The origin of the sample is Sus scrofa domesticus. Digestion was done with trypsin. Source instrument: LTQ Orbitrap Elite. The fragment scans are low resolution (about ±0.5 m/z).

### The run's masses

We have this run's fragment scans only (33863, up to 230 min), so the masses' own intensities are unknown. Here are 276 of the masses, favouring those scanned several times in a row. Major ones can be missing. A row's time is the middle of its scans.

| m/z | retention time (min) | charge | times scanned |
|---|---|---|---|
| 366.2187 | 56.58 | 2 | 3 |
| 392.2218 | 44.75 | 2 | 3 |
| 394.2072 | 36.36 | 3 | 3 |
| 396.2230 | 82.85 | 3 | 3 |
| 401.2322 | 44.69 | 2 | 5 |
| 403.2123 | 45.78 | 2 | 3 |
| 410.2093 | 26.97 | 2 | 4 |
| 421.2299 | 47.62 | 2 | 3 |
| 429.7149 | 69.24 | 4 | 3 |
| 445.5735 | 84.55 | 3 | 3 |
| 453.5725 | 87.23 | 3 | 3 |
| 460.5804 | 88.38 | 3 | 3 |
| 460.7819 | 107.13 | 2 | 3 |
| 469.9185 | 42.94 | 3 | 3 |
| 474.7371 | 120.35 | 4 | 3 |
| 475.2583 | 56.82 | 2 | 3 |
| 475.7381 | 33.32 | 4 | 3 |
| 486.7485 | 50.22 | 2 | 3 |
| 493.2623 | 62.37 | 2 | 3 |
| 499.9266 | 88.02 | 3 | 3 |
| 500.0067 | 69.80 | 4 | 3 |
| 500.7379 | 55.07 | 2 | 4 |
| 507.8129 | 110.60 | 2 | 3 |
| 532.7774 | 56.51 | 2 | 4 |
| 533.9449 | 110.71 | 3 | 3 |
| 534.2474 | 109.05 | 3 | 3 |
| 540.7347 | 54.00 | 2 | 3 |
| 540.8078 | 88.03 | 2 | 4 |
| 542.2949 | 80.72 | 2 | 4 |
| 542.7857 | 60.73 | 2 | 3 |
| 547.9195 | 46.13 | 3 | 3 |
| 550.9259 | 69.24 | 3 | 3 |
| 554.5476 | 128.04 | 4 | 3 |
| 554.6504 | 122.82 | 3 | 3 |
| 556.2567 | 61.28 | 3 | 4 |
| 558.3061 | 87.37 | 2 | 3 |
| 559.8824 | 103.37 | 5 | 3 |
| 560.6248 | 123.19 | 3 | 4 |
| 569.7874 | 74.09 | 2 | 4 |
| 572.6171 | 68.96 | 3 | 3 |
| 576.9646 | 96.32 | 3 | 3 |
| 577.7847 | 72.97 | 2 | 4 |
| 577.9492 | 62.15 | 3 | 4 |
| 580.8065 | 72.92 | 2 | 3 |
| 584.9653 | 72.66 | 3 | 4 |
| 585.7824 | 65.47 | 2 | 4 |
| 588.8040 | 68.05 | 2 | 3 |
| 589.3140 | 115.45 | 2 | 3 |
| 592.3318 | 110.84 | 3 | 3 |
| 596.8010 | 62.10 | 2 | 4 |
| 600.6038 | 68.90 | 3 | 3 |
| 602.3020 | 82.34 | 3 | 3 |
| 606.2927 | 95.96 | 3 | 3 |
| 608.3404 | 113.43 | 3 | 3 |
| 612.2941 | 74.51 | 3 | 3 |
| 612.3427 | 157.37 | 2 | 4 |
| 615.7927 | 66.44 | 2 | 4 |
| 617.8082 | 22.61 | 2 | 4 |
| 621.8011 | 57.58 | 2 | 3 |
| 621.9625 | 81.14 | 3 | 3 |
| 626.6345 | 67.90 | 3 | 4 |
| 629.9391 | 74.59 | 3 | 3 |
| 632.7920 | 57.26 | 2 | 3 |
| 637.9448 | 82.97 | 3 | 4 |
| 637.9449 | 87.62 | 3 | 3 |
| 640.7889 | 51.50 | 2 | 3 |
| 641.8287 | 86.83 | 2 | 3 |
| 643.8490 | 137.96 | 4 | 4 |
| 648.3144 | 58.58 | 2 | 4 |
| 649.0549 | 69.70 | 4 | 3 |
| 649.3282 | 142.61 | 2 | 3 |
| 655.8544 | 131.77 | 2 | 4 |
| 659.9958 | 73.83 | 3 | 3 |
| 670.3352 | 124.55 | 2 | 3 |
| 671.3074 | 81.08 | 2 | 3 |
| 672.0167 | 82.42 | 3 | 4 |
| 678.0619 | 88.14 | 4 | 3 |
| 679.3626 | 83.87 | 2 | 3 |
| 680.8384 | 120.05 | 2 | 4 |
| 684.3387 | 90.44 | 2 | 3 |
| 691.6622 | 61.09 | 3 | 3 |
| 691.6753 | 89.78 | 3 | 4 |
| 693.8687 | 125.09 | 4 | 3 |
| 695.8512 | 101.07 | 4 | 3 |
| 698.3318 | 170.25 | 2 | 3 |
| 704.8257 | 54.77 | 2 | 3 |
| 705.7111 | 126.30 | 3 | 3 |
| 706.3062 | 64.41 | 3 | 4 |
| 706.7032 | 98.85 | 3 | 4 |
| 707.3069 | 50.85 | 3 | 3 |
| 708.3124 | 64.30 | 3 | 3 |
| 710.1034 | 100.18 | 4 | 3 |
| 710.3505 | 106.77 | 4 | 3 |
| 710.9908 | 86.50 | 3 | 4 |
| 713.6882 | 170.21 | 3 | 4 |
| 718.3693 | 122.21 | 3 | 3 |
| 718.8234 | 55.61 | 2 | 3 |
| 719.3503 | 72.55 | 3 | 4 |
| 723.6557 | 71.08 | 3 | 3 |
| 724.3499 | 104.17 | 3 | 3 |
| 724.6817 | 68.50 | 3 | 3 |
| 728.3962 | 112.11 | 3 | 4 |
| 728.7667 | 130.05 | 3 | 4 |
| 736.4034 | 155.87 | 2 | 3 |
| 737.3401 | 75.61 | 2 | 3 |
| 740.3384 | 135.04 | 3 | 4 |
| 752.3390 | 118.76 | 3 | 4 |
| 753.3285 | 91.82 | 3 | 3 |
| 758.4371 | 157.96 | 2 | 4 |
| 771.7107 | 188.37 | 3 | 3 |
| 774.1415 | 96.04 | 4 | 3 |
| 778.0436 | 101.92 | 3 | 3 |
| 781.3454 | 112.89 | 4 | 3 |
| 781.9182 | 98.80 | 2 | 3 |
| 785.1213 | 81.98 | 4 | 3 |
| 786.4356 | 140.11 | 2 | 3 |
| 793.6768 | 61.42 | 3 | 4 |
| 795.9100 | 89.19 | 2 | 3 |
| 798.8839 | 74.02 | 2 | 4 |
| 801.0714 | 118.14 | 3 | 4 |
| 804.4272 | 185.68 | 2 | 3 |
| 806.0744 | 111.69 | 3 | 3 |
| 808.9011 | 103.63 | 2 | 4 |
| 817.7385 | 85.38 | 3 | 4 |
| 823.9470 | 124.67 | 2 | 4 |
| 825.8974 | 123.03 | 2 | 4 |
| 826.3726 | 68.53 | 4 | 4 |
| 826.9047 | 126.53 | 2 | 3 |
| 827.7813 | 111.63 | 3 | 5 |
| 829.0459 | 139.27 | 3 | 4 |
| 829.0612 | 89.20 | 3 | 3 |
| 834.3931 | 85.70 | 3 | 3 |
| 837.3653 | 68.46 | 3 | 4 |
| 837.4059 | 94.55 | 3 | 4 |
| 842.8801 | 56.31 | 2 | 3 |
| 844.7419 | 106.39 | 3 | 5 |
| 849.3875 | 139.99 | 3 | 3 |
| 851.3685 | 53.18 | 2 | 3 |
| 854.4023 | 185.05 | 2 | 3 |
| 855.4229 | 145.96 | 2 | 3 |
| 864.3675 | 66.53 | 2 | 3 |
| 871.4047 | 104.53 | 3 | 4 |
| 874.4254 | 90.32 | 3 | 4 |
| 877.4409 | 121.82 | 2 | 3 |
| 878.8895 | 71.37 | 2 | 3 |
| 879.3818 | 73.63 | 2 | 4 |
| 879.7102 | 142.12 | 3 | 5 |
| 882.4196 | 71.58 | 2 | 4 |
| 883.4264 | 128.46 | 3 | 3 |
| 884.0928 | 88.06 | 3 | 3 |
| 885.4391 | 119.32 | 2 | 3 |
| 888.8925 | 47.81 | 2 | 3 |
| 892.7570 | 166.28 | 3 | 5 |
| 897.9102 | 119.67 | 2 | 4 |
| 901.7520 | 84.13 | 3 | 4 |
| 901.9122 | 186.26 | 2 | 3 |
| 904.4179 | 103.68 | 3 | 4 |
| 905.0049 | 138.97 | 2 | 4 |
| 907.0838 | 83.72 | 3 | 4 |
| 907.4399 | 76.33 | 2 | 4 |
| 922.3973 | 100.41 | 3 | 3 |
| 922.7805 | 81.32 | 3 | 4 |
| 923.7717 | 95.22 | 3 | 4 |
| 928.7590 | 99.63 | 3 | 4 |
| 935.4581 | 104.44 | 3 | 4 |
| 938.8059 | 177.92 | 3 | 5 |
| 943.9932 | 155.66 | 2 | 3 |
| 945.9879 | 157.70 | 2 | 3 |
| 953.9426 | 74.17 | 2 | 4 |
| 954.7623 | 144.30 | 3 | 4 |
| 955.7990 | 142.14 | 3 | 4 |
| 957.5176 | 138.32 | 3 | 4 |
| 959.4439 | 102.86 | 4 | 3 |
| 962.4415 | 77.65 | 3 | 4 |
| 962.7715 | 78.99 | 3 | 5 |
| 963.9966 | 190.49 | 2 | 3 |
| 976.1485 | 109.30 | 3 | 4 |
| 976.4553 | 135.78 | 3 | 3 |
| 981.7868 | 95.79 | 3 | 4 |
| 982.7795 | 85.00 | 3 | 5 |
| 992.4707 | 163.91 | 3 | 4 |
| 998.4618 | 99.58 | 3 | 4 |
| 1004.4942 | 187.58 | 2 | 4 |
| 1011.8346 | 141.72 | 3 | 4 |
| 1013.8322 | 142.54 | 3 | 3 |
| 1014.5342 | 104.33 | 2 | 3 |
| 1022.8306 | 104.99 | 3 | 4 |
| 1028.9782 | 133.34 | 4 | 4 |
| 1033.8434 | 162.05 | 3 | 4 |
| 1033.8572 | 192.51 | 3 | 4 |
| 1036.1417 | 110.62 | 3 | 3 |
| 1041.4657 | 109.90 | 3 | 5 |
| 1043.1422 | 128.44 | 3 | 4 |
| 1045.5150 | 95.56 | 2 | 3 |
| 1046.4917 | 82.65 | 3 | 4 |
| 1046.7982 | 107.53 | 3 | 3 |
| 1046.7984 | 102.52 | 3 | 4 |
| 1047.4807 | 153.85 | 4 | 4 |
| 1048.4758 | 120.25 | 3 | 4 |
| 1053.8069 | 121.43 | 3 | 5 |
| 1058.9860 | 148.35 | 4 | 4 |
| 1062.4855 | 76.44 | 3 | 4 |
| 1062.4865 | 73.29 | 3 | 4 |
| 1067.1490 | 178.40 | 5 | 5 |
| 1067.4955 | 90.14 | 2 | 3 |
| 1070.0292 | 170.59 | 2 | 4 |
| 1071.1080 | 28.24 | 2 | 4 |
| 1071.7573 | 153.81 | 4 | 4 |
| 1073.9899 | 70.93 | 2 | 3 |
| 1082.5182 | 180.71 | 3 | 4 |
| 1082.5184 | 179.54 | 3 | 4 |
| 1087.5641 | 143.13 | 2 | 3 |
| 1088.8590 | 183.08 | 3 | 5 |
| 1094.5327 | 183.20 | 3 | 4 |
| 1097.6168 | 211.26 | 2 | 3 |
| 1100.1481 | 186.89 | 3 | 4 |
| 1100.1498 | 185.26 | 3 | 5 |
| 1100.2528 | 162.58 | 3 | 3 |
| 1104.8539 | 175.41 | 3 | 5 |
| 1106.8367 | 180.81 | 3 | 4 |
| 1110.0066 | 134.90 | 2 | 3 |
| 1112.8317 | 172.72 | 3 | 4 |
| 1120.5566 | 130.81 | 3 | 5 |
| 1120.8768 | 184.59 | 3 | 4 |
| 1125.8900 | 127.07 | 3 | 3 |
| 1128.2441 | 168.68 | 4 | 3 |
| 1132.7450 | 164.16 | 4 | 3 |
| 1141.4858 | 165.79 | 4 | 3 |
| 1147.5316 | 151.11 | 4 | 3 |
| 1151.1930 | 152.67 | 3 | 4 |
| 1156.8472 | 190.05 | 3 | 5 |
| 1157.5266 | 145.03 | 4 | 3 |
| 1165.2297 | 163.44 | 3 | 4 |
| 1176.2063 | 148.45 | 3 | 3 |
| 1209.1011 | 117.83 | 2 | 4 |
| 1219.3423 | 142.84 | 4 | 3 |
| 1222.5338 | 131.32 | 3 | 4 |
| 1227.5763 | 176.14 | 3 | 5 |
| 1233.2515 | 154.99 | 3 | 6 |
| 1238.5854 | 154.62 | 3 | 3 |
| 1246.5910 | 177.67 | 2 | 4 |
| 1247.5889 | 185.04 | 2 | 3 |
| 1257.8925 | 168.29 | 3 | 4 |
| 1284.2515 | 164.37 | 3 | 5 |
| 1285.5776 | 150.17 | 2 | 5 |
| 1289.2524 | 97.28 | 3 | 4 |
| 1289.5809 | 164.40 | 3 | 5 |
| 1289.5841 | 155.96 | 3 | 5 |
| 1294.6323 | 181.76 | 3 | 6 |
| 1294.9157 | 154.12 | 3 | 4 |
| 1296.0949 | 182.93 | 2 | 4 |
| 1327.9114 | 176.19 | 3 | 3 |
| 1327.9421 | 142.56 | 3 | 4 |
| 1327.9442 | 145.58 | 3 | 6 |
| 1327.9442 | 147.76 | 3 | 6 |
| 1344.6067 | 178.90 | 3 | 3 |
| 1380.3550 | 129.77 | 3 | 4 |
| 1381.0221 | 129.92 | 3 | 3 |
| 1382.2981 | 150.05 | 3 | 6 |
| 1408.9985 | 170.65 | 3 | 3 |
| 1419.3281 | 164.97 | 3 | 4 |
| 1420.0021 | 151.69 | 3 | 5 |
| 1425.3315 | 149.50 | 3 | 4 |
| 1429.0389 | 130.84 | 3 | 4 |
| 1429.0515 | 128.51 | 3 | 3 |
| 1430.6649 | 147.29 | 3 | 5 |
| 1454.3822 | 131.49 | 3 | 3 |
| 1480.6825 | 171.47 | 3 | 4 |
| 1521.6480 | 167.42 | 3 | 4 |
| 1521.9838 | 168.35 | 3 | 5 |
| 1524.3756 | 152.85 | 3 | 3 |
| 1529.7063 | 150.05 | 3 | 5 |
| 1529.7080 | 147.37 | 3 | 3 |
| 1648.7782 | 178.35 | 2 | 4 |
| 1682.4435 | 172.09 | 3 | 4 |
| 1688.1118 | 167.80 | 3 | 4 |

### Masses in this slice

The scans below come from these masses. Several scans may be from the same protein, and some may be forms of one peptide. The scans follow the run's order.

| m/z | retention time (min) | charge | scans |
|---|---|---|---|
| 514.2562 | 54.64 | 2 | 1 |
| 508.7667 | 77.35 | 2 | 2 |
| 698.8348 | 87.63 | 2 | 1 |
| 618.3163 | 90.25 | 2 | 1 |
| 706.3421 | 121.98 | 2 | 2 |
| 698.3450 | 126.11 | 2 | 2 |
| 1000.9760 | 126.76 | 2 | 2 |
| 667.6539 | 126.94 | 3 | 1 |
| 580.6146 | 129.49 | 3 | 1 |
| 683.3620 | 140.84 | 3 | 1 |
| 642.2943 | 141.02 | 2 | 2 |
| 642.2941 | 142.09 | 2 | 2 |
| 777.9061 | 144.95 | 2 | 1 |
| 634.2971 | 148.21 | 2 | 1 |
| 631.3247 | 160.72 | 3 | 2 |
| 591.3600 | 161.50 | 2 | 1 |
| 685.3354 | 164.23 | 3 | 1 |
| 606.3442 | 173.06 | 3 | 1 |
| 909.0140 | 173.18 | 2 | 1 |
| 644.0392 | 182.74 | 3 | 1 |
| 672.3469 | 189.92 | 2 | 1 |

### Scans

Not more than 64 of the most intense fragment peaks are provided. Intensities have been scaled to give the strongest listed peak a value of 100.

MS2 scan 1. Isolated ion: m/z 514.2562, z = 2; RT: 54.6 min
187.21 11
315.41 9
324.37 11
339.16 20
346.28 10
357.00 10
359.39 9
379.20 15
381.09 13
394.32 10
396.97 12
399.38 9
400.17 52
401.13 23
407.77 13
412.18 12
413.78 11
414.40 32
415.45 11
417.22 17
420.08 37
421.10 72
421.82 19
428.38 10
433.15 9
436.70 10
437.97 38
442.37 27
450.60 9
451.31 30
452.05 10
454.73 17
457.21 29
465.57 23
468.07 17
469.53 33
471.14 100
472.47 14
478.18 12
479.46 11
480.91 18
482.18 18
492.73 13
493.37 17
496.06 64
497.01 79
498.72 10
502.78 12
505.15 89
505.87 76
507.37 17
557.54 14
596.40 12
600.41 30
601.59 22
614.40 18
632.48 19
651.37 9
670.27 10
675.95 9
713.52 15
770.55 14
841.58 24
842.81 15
Labelled peaks:
- y4, 414.40
- y6 +EG, 600.41
- y7 +L, 713.52
- y8 +G, 770.55
- y9 +A, 841.58
- b2 +GE, 187.21
- b5 +AGL, 428.38
- b7 +EG, 614.40
- b7-H2O, 596.40
- precursor-H2O²⁺, 505.15
- y4 iso1, 415.45
ID: GEAGLEGPP(ox)GK 70%
From: Fibrillar collagen NC1 domain-containing protein (A0A8D1RWC2), if the peptide is right

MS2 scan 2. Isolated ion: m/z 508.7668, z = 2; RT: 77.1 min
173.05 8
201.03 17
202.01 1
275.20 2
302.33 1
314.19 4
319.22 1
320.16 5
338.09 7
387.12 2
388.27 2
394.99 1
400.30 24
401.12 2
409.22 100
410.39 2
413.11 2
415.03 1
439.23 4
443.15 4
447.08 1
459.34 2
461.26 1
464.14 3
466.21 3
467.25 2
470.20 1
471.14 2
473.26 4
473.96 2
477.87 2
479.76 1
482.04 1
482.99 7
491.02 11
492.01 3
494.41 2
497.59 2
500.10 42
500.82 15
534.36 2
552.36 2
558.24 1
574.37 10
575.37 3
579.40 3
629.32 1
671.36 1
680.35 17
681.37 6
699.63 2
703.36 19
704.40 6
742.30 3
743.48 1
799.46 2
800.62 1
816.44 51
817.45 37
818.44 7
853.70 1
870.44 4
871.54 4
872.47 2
Labelled peaks:
- y4, 459.34
- y5 +D, 574.37
- y6 +E, 703.36
- y7 +L, 816.44
- y7²⁺, 409.22
- y8²⁺ +E, 473.26
- b2 +AE, 201.03
- b3 +L, 314.19
- b4 +E, 443.15
- b7 +DAL, 742.30
- b8 +Q, 870.44
- a2, 173.05
- precursor-H2O²⁺, 500.10
- y5 iso1, 575.37
- y6 iso1, 704.40
- b7 iso1, 743.48
ID: AELEDALQK 99%
From: Keratin, type II cytoskeletal 5 (LOC110260665, A0A8D1UVX0) (or a close relative)

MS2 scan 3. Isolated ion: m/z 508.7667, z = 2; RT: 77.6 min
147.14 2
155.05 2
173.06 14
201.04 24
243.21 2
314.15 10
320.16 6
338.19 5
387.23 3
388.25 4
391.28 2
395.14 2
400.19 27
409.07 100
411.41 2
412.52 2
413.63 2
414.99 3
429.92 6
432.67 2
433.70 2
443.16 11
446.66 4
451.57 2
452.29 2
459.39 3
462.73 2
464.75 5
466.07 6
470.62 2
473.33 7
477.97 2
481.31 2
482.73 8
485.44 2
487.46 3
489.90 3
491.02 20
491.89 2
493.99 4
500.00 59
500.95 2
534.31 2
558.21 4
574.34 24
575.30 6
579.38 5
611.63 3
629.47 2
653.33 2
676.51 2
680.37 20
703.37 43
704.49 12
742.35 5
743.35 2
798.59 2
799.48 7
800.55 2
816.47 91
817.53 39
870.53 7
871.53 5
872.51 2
The same precursor as scan 2. Shared peaks include scan 2's b7, b8, y4, y5, y6, y7, y7²⁺ and y8²⁺.
Labelled peaks:
- y1 +K, 147.14
- y3 +LQ, 388.25
- y4 +A, 459.39
- y5 +D, 574.34
- y6 +E, 703.37
- y7 +L, 816.47
- y7²⁺, 409.07
- y8²⁺ +E, 473.33
- b2 +AE, 201.04
- b3 +L, 314.15
- b4 +E, 443.16
- b5 +D, 558.21
- b7 +AL, 742.35
- b8 +Q, 870.53
- y7-NH3, 799.48
- a2, 173.06
- y7-H2O²⁺ or y7-NH3²⁺, 400.19
- precursor-H2O²⁺, 500.00
- y5 iso1, 575.30
- y6 iso1, 704.49
- b7 iso1, 743.35
- y7-NH3 iso1, 800.55
- y7 iso1, 817.53
- b8 iso1, 871.53
ID: AELEDALQK 99%
From: Keratin, type II cytoskeletal 5 (LOC110260665, A0A8D1UVX0) (or a close relative)

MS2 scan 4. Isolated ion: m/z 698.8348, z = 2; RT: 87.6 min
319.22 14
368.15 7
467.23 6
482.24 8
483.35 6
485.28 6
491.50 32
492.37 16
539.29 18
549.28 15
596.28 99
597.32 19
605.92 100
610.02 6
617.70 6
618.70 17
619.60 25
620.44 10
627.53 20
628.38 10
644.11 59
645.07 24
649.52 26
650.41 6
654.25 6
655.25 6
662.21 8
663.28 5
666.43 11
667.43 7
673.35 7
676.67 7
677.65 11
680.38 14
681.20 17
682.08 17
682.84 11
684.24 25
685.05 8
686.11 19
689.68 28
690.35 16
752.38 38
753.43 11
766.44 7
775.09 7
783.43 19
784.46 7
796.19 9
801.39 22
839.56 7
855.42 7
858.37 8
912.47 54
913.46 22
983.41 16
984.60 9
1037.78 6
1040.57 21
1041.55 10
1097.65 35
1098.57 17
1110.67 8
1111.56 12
Labelled peaks:
- y3 +GSR, 319.22
- y4 +Y, 482.24
- y5 +G, 539.29
- y6 +G, 596.28
- y8 +GV, 752.38
- y9 +C(cam), 912.47
- y10 +A, 983.41
- y11 +G, 1040.57
- y12 +G, 1097.65
- y12²⁺, 549.28
- y13²⁺ +L, 605.92
- y14²⁺ +S, 649.52
- b6, 485.28
- b9 +C(cam)GV, 801.39
- b10 +G, 858.37
- b6-H2O, 467.23
- b8-H2O, 684.24
- b9-H2O, 783.43
- y6 iso1, 597.32
- b8-H2O iso1, 685.05
- y8 iso1, 753.43
- b9-H2O iso1, 784.46
- y9 iso1, 913.46
- y10 iso1, 984.60
- y11 iso1, 1041.55
- y12 iso1, 1098.57
ID: VSLGGAC(cam)GVGGYGSR 99%
From: Keratin, type II cytoskeletal 5 (LOC110260665, A0A8D1UVX0) (or a close relative)

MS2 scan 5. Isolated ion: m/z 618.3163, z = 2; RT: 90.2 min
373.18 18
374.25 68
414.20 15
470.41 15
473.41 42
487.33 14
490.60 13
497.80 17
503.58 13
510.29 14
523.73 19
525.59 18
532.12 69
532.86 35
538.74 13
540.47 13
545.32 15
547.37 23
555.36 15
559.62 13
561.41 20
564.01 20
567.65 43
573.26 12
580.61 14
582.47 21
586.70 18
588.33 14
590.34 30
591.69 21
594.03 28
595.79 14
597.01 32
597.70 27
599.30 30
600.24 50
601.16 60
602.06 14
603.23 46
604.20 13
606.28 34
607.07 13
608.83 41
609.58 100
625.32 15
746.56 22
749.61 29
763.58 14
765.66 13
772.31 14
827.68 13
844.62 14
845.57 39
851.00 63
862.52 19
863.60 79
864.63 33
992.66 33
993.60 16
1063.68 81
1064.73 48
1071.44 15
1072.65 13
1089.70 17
Labelled peaks:
- y3 +NLK, 374.25
- y4 +V, 473.41
- y6 +EF, 749.61
- y7 +N, 863.60
- y8 +E, 992.66
- y9 +A, 1063.68
- b4, 373.18
- b5 +N, 487.33
- b7 +EF, 763.58
- b8 +V, 862.52
- b10 +NL, 1089.70
- precursor-H2O²⁺, 609.58
- y7 iso1, 864.63
- y8 iso1, 993.60
- y9 iso1, 1064.73
ID: TAAENEFVNLK 99%
From: a variant or close relative of Keratin, type II cytoskeletal 5 (LOC110260665, A0A8D1UVX0)

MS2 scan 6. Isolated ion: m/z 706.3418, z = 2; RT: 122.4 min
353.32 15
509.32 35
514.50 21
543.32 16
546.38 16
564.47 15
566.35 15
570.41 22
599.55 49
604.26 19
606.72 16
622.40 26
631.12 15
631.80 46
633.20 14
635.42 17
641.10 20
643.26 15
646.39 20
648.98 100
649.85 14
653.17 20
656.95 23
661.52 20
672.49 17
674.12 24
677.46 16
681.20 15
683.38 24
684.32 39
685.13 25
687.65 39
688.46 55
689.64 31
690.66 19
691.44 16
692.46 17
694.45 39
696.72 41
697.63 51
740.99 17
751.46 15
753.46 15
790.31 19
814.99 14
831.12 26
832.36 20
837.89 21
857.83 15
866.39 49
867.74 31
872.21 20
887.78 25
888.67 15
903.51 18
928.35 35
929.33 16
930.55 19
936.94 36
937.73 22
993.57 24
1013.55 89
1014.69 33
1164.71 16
Labelled peaks:
- y4, 509.32
- y5 +I, 622.40
- y6 +E, 751.46
- y7 +D, 866.39
- y8 +M(ox), 1013.55
- y10²⁺ +AL, 599.55
- y11²⁺ +D, 656.95
- b5, 546.38
- b6 +D, 661.52
- b7 +E, 790.31
- b8 +I, 903.51
- b10 +NF, 1164.71
- b6-H2O, 643.26
- precursor-H2O²⁺, 697.63
- y8 iso1, 1014.69
ID: VDALM(ox)DEINFTK 99%
From: Keratin, type II cytoskeletal 5 (LOC110260665, A0A8D1UVX0) (or a close relative)

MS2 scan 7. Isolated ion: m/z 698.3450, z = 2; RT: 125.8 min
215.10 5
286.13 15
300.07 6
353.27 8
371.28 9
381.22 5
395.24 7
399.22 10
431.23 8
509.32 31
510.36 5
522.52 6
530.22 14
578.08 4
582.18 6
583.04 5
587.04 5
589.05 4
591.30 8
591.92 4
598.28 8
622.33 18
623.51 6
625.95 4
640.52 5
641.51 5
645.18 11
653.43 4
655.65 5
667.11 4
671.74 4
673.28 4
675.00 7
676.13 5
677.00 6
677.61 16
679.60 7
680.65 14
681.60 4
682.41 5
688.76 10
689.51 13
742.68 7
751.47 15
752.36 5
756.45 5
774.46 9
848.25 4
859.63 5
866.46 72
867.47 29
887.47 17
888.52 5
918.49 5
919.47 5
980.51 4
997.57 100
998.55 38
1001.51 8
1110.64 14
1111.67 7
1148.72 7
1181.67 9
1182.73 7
Against scan 6, this peptide measures about 15.99 Da lighter. The peaks in common include scan 6's y4, y5, y6 and y7. Shifted by that mass: that scan's b5 to 530.22, b7 to 774.46, b8 to 887.47, b10 to 1148.72, y8 to 997.57.
Labelled peaks:
- y3 +FTK, 395.24
- y4 +N, 509.32
- y5 +I, 622.33
- y6 +E, 751.47
- y7 +D, 866.46
- y8 +M, 997.57
- y9 +L, 1110.64
- y10 +A, 1181.67
- y10²⁺, 591.30
- b2 +VD, 215.10
- b3 +A, 286.13
- b4 +L, 399.22
- b5 +M, 530.22
- b7 +DE, 774.46
- b8 +I, 887.47
- b9 +N, 1001.51
- b10 +F, 1148.72
- y8-NH3, 980.51
- b4-H2O, 381.22
- b7-H2O, 756.45
- a4, 371.28
- precursor-H2O²⁺, 689.51
- y4 iso1, 510.36
- y5 iso1, 623.51
- y6 iso1, 752.36
- y7 iso1, 867.47
- b8 iso1, 888.52
- y8 iso1, 998.55
- y9 iso1, 1111.67
- y10 iso1, 1182.73
ID: VDALMDEINFTK 99%
From: Keratin, type II cytoskeletal 5 (LOC110260665, A0A8D1UVX0) (or a close relative)

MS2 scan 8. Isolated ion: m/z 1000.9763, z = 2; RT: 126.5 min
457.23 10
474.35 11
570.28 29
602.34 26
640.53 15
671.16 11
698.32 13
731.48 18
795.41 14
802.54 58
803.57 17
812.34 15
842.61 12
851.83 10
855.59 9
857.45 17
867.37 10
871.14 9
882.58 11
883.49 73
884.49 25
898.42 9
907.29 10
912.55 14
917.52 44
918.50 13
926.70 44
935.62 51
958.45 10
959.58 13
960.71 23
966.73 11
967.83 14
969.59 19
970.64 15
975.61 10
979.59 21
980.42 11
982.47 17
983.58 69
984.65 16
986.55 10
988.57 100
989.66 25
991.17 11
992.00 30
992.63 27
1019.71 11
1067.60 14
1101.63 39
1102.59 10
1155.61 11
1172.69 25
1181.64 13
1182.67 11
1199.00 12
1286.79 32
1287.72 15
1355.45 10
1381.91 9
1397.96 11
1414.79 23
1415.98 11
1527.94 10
Labelled peaks:
- y5, 602.34
- y6 +E, 731.48
- y7 +A, 802.54
- y8 +D, 917.52
- y9 +A, 988.57
- y10 +I, 1101.63
- y11 +A, 1172.69
- y12 +N, 1286.79
- y13 +Q, 1414.79
- y14 +L, 1527.94
- b15²⁺, 842.61
- b16²⁺ +G, 871.14
- b17²⁺ +E, 935.62
- y11-NH3, 1155.61
- b4-NH3, 457.23
- b5-NH3, 570.28
- b6-NH3, 698.32
- b7-NH3, 812.34
- b8-NH3, 883.49
- b10-NH3, 1067.60
- b11-H2O, 1181.64
- y4 or b4, 474.35
- precursor-H2O²⁺, 992.00
- y7 iso1, 803.57
- b8-NH3 iso1, 884.49
- y8 iso1, 918.50
- y9 iso1, 989.66
- y10 iso1, 1102.59
- b11-H2O iso1, 1182.67
- y12 iso1, 1287.72
- y13 iso1, 1415.98
ID: QC(cam)ANLQNAIADAEQRGEL 99%
From: Keratin, type II cytoskeletal 5 (LOC110260665, A0A8D1UVX0) (or a close relative)

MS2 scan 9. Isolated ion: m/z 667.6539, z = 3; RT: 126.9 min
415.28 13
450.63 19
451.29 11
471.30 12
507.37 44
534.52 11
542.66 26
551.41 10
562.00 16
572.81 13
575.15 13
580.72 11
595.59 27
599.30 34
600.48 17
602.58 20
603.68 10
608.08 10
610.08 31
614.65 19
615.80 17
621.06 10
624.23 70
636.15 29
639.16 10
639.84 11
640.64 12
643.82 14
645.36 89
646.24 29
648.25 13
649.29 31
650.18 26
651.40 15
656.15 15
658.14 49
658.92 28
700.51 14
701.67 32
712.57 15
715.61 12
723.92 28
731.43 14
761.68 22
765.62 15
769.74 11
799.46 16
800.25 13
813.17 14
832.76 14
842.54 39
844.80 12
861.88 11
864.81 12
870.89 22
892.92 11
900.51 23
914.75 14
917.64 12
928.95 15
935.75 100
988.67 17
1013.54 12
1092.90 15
Same neutral mass as scan 8, in a different charge state and at about the same time. The peaks in common include that scan's b15²⁺, b17²⁺, y5, y6, y8 and y9.
Labelled peaks:
- y5, 602.58
- y6 +E, 731.43
- y8 +DA, 917.64
- y9 +A, 988.67
- y10²⁺ +I, 551.41
- b6, 715.61
- b8 +NA, 900.51
- b9 +I, 1013.54
- b9²⁺, 507.37
- b12²⁺ +ADA, 636.15
- b13²⁺ +E, 700.51
- b15²⁺ +QR, 842.54
- b17²⁺ +GE, 935.75
- y5 iso1, 603.68
ID: QC(cam)ANLQNAIADAEQRGEL 99%
From: Keratin, type II cytoskeletal 5 (LOC110260665, A0A8D1UVX0) (or a close relative)

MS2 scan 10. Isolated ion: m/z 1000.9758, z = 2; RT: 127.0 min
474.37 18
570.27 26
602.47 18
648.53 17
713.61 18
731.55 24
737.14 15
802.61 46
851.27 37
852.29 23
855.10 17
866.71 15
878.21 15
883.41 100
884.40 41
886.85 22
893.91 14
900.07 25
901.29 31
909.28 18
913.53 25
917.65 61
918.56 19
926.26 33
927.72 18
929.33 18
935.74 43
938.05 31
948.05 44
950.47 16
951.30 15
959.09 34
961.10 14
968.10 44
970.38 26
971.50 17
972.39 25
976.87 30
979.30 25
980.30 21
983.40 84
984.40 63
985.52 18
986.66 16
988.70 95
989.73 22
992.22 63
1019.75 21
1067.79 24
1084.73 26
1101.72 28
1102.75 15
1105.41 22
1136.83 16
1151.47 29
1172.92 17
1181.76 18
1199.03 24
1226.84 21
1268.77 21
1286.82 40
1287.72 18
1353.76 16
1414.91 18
Same precursor as scan 8. Shared peaks include that scan's y5, y6, y7, y8, y9, y10, y12 and y13.
Labelled peaks:
- y5, 602.47
- y6 +E, 731.55
- y7 +A, 802.61
- y8 +D, 917.65
- y9 +A, 988.70
- y10 +I, 1101.72
- y12 +NA, 1286.82
- y13 +Q, 1414.91
- b10, 1084.73
- b17²⁺, 935.74
- y12-H2O, 1268.77
- b11-H2O, 1181.76
- b4 or y4, 474.37
- precursor-H2O²⁺, 992.22
- y8 iso1, 918.56
- y9 iso1, 989.73
- y10 iso1, 1102.75
- y12 iso1, 1287.72
ID: QC(cam)ANLQNAIADAEQRGEL 99%
From: Keratin, type II cytoskeletal 5 (LOC110260665, A0A8D1UVX0) (or a close relative)

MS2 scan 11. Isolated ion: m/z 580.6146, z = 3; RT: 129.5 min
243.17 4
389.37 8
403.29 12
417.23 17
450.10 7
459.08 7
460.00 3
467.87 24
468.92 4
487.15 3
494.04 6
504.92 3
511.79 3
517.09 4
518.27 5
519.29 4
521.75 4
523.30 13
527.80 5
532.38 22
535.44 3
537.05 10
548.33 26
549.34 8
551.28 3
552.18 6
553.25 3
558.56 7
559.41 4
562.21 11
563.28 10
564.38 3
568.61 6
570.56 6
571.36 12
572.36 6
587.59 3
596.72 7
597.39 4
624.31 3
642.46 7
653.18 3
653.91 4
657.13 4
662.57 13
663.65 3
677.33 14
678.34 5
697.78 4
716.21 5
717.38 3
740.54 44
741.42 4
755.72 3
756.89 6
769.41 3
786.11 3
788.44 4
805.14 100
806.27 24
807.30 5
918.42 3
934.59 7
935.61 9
Labelled peaks:
- y4, 548.33
- y5 +E, 677.33
- y7 +KE, 934.59
- y7²⁺, 467.87
- y8²⁺ +E, 532.38
- b6²⁺, 403.29
- y3-H2O, 417.23
- b6 or y12²⁺, 805.14
- y4 iso1, 549.34
- y5 iso1, 678.34
ID: EQMMREKEELM(ox)LR with an M+1 precursor 95%
From: a variant or close relative of Moesin (MSN, P26042)

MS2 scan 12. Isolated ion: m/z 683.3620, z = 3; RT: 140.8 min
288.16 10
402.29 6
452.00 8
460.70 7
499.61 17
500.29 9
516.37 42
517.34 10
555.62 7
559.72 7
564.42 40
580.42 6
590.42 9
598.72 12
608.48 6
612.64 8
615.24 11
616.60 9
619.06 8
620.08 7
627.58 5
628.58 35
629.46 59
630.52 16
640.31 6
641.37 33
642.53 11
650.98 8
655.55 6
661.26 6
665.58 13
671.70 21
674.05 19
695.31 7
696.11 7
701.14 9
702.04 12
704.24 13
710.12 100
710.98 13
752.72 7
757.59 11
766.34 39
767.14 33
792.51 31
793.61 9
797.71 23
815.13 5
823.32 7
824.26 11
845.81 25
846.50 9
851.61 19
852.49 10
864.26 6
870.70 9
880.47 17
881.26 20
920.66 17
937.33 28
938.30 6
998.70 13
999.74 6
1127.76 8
Labelled peaks:
- y2 +LR, 288.16
- b5, 641.37
- b7 +PL, 851.61
- b8 +F, 998.70
- b9 +E, 1127.76
- b9²⁺, 564.42
- b10²⁺ +Q, 628.58
- b11²⁺ +Y, 710.12
- b12²⁺ +I, 766.34
- b14²⁺ +ND, 881.26
- b9-H2O²⁺, 555.62
- b11-H2O²⁺, 701.14
- b12-H2O²⁺, 757.59
- b5 iso1, 642.53
- b7 iso1, 852.49
- b8 iso1, 999.74
ID: RQNLEPLFEQYINDLR 90%
From: Keratin, type II cytoskeletal 5 (LOC110260665, A0A8D1UVX0) (or a close relative)

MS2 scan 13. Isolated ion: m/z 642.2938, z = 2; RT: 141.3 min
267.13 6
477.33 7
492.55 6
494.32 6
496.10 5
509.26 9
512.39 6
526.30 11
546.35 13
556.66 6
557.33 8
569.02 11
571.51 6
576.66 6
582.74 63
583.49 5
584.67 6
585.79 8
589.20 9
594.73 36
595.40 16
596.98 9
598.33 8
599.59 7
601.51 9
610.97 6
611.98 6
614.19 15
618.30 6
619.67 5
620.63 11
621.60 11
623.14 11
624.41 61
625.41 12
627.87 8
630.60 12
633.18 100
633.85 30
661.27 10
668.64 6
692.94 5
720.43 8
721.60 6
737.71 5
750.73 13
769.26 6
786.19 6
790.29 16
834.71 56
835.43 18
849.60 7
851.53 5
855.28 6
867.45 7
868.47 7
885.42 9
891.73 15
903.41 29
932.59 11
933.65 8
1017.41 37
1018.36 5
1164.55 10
Against scan 6, the neutral mass is about 128.10 Da lighter. Recurring here: scan 6's b5, b6, b7, b8 and b10. Moved by the same mass: scan 6's y5 to 494.32 (y4 here), y6 to 623.14 (y5 here).
Labelled peaks:
- y2 +FT, 267.13
- y4 +IN, 494.32
- y5 +E, 623.14
- b5, 546.35
- b6 +D, 661.27
- b7 +E, 790.29
- b8 +I, 903.41
- b9 +N, 1017.41
- b10 +F, 1164.55
- y6-H2O, 720.43
- y7-H2O, 867.45
- y7 or b8-H2O, 885.42
- precursor-H2O²⁺, 633.18
- b9 iso1, 1018.36
ID: VDALM(ox)DEINFT 99%
From: Keratin, type II cytoskeletal 5 (LOC110260665, A0A8D1UVX0) (or a close relative)

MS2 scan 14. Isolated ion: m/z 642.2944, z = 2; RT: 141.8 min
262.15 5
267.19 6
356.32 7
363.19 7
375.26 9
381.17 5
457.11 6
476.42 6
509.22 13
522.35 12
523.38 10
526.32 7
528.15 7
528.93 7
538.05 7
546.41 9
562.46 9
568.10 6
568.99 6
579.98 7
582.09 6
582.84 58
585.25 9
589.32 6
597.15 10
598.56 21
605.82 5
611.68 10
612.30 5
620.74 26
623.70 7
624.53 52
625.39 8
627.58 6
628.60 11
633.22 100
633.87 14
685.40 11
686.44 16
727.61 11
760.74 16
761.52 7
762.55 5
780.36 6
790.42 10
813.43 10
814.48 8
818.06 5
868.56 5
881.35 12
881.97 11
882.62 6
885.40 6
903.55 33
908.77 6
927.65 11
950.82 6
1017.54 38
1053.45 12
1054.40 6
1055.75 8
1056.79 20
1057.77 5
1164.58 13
The same precursor as scan 13. The peaks in common include scan 13's b5, b7, b8, b9, b10 and y2.
Labelled peaks:
- y2 +FT, 267.19
- b5, 546.41
- b7 +DE, 790.42
- b8 +I, 903.55
- b9 +N, 1017.54
- b10 +F, 1164.58
- y3-H2O, 363.19
- y4-H2O, 476.42
- precursor-H2O²⁺, 633.22
ID: VDALM(ox)DEINFT 99%
From: Keratin, type II cytoskeletal 5 (LOC110260665, A0A8D1UVX0) (or a close relative)

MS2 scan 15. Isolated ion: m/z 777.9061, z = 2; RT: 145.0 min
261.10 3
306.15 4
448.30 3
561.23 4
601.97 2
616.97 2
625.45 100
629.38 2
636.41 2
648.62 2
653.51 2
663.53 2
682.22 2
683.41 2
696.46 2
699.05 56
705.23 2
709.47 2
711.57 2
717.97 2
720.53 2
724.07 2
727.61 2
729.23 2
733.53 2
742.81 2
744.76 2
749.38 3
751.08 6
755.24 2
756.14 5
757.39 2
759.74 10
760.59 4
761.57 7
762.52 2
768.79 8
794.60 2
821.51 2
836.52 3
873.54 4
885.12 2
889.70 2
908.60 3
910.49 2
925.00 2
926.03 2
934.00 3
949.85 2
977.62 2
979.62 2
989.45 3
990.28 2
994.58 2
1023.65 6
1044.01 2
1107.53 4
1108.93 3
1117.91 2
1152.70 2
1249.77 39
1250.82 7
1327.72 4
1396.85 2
Labelled peaks:
- y4, 448.30
- y7 +SIL, 761.57
- y8 +F, 908.60
- y9 +D, 1023.65
- y10 +E, 1152.70
- y11 +P, 1249.77
- y11²⁺, 625.45
- y12²⁺ +F, 699.05
- b3 +SAF, 306.15
- b9, 994.58
- b10 +L, 1107.53
- y7 iso1, 762.52
- y11 iso1, 1250.82
ID: SAFPEDFSILTTVK 99%
From: Fibrillar collagen NC1 domain-containing protein (A0A8D1RWC2)

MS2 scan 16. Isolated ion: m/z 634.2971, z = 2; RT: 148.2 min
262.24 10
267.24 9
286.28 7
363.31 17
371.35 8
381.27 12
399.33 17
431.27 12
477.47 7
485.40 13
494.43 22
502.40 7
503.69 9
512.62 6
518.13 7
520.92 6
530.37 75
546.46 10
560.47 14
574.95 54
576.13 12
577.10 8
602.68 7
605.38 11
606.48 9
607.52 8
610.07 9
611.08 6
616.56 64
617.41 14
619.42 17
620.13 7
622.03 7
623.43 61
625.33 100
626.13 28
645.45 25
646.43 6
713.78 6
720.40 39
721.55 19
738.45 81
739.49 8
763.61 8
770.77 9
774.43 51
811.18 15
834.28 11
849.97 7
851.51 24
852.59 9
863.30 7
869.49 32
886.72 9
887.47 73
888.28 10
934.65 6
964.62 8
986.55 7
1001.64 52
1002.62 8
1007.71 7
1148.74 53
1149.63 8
Compared with scan 13, the neutral mass is about 15.99 Da lighter. Recurring here: that scan's y2, y4 and y5. Moved by the same mass: scan 13's b5 to 530.37, b6 to 645.45, b7 to 774.43, b8 to 887.47, b9 to 1001.64.
Labelled peaks:
- y2 +FT, 267.24
- y3 +N, 381.27
- y4 +I, 494.43
- y5 +E, 623.43
- y6 +D, 738.45
- y7 +M, 869.49
- b3 +VDA, 286.28
- b4 +L, 399.33
- b5 +M, 530.37
- b6 +D, 645.45
- b7 +E, 774.43
- b8 +I, 887.47
- b9 +N, 1001.64
- b10 +F, 1148.74
- y3-H2O, 363.31
- y4-NH3, 477.47
- y5-H2O, 605.38
- y7-H2O, 851.51
- a4, 371.35
- a5, 502.40
- precursor-H2O²⁺, 625.33
- b6 iso1, 646.43
- y6 iso1, 739.49
- y7-H2O iso1, 852.59
- b8 iso1, 888.28
- b9 iso1, 1002.62
- b10 iso1, 1149.63
ID: VDALMDEINFT 99%
From: Keratin, type II cytoskeletal 5 (LOC110260665, A0A8D1UVX0) (or a close relative)

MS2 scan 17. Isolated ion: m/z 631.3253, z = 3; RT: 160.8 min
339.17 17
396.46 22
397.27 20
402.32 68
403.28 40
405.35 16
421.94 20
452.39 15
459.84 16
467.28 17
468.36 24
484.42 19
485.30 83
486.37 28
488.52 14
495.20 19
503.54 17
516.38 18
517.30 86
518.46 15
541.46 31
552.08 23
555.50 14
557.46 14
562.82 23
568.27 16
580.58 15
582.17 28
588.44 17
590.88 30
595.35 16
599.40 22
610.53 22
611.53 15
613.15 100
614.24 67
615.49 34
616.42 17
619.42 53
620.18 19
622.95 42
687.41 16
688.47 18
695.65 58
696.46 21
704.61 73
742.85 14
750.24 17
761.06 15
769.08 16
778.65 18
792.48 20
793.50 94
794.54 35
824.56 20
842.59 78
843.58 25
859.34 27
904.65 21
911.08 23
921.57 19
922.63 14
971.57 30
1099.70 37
Relative to scan 12, this peptide measures about 156.11 Da lighter. Shifted by that mass, divided by the ion's charge: that scan's b5 to 485.30 (b4 here), b8 to 842.59 (b7 here), b9 to 971.57 (b8 here), b12²⁺ to 688.47 (b11²⁺ here).
Labelled peaks:
- y3 +DLR, 403.28
- y4 +N, 517.30
- y6 +YI, 793.50
- y7 +Q, 921.57
- y9²⁺ +FE, 599.40
- y11²⁺ +PL, 704.61
- y12²⁺ +E, 769.08
- b4, 485.30
- b7 +PLF, 842.59
- b7²⁺, 421.94
- b8 +E, 971.57
- b9 +Q, 1099.70
- b11²⁺ +YI, 688.47
- b4-H2O, 467.28
- b9-H2O²⁺, 541.46
- b10-H2O²⁺, 622.95
- y4 iso1, 518.46
- y6 iso1, 794.54
- b7 iso1, 843.58
- y7 iso1, 922.63
ID: QNLEPLFEQYINDLR 99%
From: Keratin, type II cytoskeletal 5 (LOC110260665, A0A8D1UVX0) (or a close relative)

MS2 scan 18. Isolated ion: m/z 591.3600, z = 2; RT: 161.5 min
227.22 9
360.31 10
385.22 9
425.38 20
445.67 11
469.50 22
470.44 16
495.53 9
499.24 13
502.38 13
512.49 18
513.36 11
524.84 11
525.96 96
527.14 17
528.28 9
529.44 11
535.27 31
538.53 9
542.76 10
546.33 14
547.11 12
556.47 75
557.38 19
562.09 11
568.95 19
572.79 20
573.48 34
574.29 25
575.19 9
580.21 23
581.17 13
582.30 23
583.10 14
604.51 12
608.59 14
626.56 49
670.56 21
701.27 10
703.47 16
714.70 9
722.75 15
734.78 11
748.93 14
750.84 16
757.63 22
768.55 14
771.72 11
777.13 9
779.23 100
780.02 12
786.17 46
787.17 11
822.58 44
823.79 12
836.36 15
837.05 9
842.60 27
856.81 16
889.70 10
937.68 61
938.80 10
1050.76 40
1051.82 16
Labelled peaks:
- y3 +DIL, 360.31
- y5 +PV, 556.47
- y6 +N, 670.56
- y7 +S, 757.63
- b2 +LL, 227.22
- b4 +VV, 425.38
- b5 +S, 512.49
- b6 +N, 626.56
- b8 +PV, 822.58
- b9 +D, 937.68
- b10 +I, 1050.76
- b6-H2O, 608.59
- y5 iso1, 557.38
- b9 iso1, 938.80
- b10 iso1, 1051.82
ID: LLVVSNPVDIL 35%; or IIVVSNPVDIL 35%; or LIVVSNPVDIL 30%
From: L-lactate dehydrogenase A chain (LDHA, P00339) (or a close relative)

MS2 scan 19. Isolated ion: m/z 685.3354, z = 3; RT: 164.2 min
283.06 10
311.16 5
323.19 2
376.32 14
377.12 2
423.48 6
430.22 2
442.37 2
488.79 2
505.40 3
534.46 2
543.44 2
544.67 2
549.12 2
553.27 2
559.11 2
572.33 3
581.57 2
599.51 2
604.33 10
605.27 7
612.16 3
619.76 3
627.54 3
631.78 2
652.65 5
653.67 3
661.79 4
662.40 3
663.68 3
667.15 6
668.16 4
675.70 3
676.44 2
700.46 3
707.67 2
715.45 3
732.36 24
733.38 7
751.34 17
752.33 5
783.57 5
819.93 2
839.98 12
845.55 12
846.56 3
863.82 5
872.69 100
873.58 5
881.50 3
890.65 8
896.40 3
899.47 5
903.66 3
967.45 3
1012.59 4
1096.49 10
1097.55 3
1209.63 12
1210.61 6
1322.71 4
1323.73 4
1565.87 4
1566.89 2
Labelled peaks:
- y3 +TQK, 376.32
- y5 +DI, 604.33
- y6 +Q, 732.36
- y7 +I, 845.55
- y7²⁺, 423.48
- y15²⁺, 872.69
- b2 +FY, 311.16
- b6, 751.34
- b8 +SE, 967.45
- b9 +E, 1096.49
- b10 +L, 1209.63
- b11 +I, 1322.71
- b11²⁺, 661.79
- b13 +QD, 1565.87
- b13²⁺, 783.57
- b14²⁺ +I, 839.98
- b15²⁺ +T, 890.65
- y6-NH3, 715.45
- b15-H2O²⁺, 881.50
- a2, 283.06
- y3 iso1, 377.12
- b6 iso1, 752.33
- y7 iso1, 846.56
- b9 iso1, 1097.55
- b10 iso1, 1210.61
- b11 iso1, 1323.73
- b13 iso1, 1566.89
ID: FYPEDVSEELIQDITQK 99%
From: a variant or close relative of Moesin (MSN, P26042)

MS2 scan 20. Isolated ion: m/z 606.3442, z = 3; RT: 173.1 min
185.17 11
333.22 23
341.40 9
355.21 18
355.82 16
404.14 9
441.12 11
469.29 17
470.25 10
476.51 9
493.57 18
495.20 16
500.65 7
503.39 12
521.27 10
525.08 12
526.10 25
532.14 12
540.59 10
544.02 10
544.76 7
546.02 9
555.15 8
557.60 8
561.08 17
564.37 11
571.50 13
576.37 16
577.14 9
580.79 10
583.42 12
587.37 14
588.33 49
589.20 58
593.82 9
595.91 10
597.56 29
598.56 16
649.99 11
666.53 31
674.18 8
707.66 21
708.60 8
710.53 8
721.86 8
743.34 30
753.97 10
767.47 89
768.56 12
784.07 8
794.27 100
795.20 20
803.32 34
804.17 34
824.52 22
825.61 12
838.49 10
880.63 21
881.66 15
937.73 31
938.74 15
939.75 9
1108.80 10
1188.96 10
Labelled peaks:
- y2 +WK, 333.22
- y4 +VA, 503.39
- y5 +Y, 666.53
- y6 +T, 767.47
- y7 +L, 880.63
- y7²⁺, 441.12
- y9 +DI, 1108.80
- y9²⁺, 555.15
- y14²⁺, 803.32
- b8, 824.52
- b9 +I, 937.73
- b9²⁺, 469.29
- b10²⁺ +L, 526.10
- b11²⁺ +T, 576.37
- b13²⁺ +YV, 707.66
- b14²⁺ +A, 743.34
- y14-H2O²⁺, 794.27
- a2, 185.17
- y3 or b8-H2O²⁺, 404.14
- y6 iso1, 768.56
- b8 iso1, 825.61
- b9 iso1, 938.74
ID: LVVSNPVDILTYVAWK 55%; or IVVSNPVDILTYVAWK 45%
From: L-lactate dehydrogenase A chain (LDHA, P00339)

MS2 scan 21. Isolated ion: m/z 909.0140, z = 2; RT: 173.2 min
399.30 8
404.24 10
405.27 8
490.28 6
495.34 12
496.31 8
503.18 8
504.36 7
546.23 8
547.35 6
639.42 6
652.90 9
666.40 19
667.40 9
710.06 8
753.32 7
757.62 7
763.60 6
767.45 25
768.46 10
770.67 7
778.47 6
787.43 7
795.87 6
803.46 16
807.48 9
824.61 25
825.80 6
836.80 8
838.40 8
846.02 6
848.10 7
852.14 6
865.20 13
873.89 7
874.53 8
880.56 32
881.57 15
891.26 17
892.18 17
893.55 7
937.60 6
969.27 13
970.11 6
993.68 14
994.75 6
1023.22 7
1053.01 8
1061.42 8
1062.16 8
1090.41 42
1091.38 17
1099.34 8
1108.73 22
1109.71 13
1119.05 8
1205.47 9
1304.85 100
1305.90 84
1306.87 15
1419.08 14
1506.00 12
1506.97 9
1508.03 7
Labelled peaks:
- y3 +AWK, 404.24
- y5 +YV, 666.40
- y6 +T, 767.45
- y7 +L, 880.56
- y8 +I, 993.68
- y9 +D, 1108.73
- y11 +PV, 1304.85
- y11²⁺, 652.90
- y12 +N, 1419.08
- y12²⁺, 710.06
- y13 +S, 1506.00
- b4, 399.30
- b8, 824.61
- b9 +I, 937.60
- b5-H2O, 495.34
- b8-NH3, 807.48
- y5 iso1, 667.40
- y6 iso1, 768.46
- b8 iso1, 825.80
- y7 iso1, 881.57
- y8 iso1, 994.75
- y9 iso1, 1109.71
- y11 iso1, 1305.90
- y13 iso1, 1506.97
ID: LVVSNPVDILTYVAWK 55%; or IVVSNPVDILTYVAWK 45%
From: L-lactate dehydrogenase A chain (LDHA, P00339)

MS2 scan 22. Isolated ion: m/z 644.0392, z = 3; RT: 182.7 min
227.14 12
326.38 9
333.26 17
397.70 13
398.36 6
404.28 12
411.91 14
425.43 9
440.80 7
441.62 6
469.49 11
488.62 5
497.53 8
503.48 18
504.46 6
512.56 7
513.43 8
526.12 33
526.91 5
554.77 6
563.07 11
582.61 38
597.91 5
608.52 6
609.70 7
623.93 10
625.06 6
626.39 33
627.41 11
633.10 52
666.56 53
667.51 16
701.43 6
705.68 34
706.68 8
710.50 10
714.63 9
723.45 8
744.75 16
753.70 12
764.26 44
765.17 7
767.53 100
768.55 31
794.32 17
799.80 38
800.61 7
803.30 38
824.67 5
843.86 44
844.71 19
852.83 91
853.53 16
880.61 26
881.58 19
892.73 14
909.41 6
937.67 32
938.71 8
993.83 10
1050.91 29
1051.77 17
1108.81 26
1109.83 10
Labelled peaks:
- y2 +WK, 333.26
- y3 +A, 404.28
- y4 +V, 503.48
- y5 +Y, 666.56
- y6 +T, 767.53
- y7 +L, 880.61
- y7²⁺, 440.80
- y8 +I, 993.83
- y8²⁺, 497.53
- y9 +D, 1108.81
- y13²⁺, 753.70
- y14²⁺ +V, 803.30
- y15²⁺ +V, 852.83
- y16²⁺ +L, 909.41
- b2 +LL, 227.14
- b3 +V, 326.38
- b4 +V, 425.43
- b5 +S, 512.56
- b6 +N, 626.39
- b7 +P, 723.45
- b8²⁺ +V, 411.91
- b9 +D, 937.67
- b9²⁺, 469.49
- b10 +I, 1050.91
- b10²⁺, 526.12
- b11²⁺ +L, 582.61
- b12²⁺ +T, 633.10
- b13²⁺ +Y, 714.63
- b14²⁺ +V, 764.26
- b15²⁺ +A, 799.80
- b16²⁺ +W, 892.73
- y8-H2O²⁺, 488.62
- y13-H2O²⁺, 744.75
- b6-H2O, 608.52
- b13-H2O²⁺ or b7-H2O, 705.68
- y4 iso1, 504.46
- b6 iso1, 627.41
- y5 iso1, 667.51
- y6 iso1, 768.55
- y7 iso1, 881.58
- b9 iso1, 938.71
- b10 iso1, 1051.77
- y9 iso1, 1109.83
ID: LLVVSNPVDILTYVAWK 98%
From: L-lactate dehydrogenase A chain (LDHA, P00339)

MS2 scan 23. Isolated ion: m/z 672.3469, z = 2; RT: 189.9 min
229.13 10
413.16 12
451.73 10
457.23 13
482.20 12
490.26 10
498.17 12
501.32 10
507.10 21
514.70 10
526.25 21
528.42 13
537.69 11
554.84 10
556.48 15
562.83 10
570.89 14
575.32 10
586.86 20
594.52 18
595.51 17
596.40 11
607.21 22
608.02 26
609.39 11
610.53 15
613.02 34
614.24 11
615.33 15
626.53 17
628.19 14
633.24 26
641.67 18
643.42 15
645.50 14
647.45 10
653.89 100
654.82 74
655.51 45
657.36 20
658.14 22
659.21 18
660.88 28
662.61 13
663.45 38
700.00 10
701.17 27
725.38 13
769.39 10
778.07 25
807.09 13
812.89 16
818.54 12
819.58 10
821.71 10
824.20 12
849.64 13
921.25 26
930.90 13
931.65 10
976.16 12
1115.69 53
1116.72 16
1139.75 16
Labelled peaks: -
ID: none found

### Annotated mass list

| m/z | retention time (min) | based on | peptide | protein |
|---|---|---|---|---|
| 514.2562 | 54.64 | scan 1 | GEAGLEGPP(ox)GK (uncertain) | Fibrillar collagen NC1 domain-containing protein (A0A8D1RWC2), if the peptide is right |
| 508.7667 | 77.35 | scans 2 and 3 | AELEDALQK | Keratin, type II cytoskeletal 5 (A0A8D1UVX0) (or a close relative) |
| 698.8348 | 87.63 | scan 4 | VSLGGAC(cam)GVGGYGSR | Keratin, type II cytoskeletal 5 (A0A8D1UVX0) (or a close relative) |
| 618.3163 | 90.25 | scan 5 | TAAENEFVNLK | a variant or close relative of Keratin, type II cytoskeletal 5 (A0A8D1UVX0) |
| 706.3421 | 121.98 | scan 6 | VDALM(ox)DEINFTK | Keratin, type II cytoskeletal 5 (A0A8D1UVX0) (or a close relative) |
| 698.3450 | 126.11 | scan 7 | VDALMDEINFTK | Keratin, type II cytoskeletal 5 (A0A8D1UVX0) (or a close relative) |
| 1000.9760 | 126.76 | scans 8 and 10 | QC(cam)ANLQNAIADAEQRGEL | Keratin, type II cytoskeletal 5 (A0A8D1UVX0) (or a close relative) |
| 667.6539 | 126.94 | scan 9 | QC(cam)ANLQNAIADAEQRGEL | Keratin, type II cytoskeletal 5 (A0A8D1UVX0) (or a close relative) |
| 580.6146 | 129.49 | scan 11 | EQMMREKEELM(ox)LR with an M+1 precursor | a variant or close relative of MSN |
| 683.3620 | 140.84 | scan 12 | RQNLEPLFEQYINDLR | Keratin, type II cytoskeletal 5 (A0A8D1UVX0) (or a close relative) |
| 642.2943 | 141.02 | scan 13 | VDALM(ox)DEINFT | Keratin, type II cytoskeletal 5 (A0A8D1UVX0) (or a close relative) |
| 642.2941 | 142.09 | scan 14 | VDALM(ox)DEINFT | Keratin, type II cytoskeletal 5 (A0A8D1UVX0) (or a close relative) |
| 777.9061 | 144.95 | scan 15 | SAFPEDFSILTTVK | Fibrillar collagen NC1 domain-containing protein (A0A8D1RWC2) |
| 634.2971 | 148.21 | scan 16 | VDALMDEINFT | Keratin, type II cytoskeletal 5 (A0A8D1UVX0) (or a close relative) |
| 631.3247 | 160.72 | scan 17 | QNLEPLFEQYINDLR | Keratin, type II cytoskeletal 5 (A0A8D1UVX0) (or a close relative) |
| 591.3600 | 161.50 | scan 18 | LLVVSNPVDIL (I or L uncertain) | LDHA (or a close relative) |
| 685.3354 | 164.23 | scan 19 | FYPEDVSEELIQDITQK | a variant or close relative of MSN |
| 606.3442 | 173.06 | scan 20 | LVVSNPVDILTYVAWK (I or L uncertain) | LDHA |
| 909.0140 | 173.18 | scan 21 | LVVSNPVDILTYVAWK (I or L uncertain) | LDHA |
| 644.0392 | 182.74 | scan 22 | LLVVSNPVDILTYVAWK | LDHA |
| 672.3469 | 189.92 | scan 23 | unknown | - |

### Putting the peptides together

- Scans 2, 3, 4, 5, 6, 7, 8, 9, 10, 12, 13, 14, 16 and 17: 8 peptides of Keratin, type II cytoskeletal 5 (LOC110260665, A0A8D1UVX0) or of its close relatives.
- Scans 11 and 19: 2 peptides of Moesin (MSN, P26042) or of its close relatives.
- Scans 18, 20, 21 and 22: 3 peptides of L-lactate dehydrogenase A chain (LDHA, P00339). These scans cover residues 133-149 of its 332 residues. 1 of the peptides could also come from a close relative.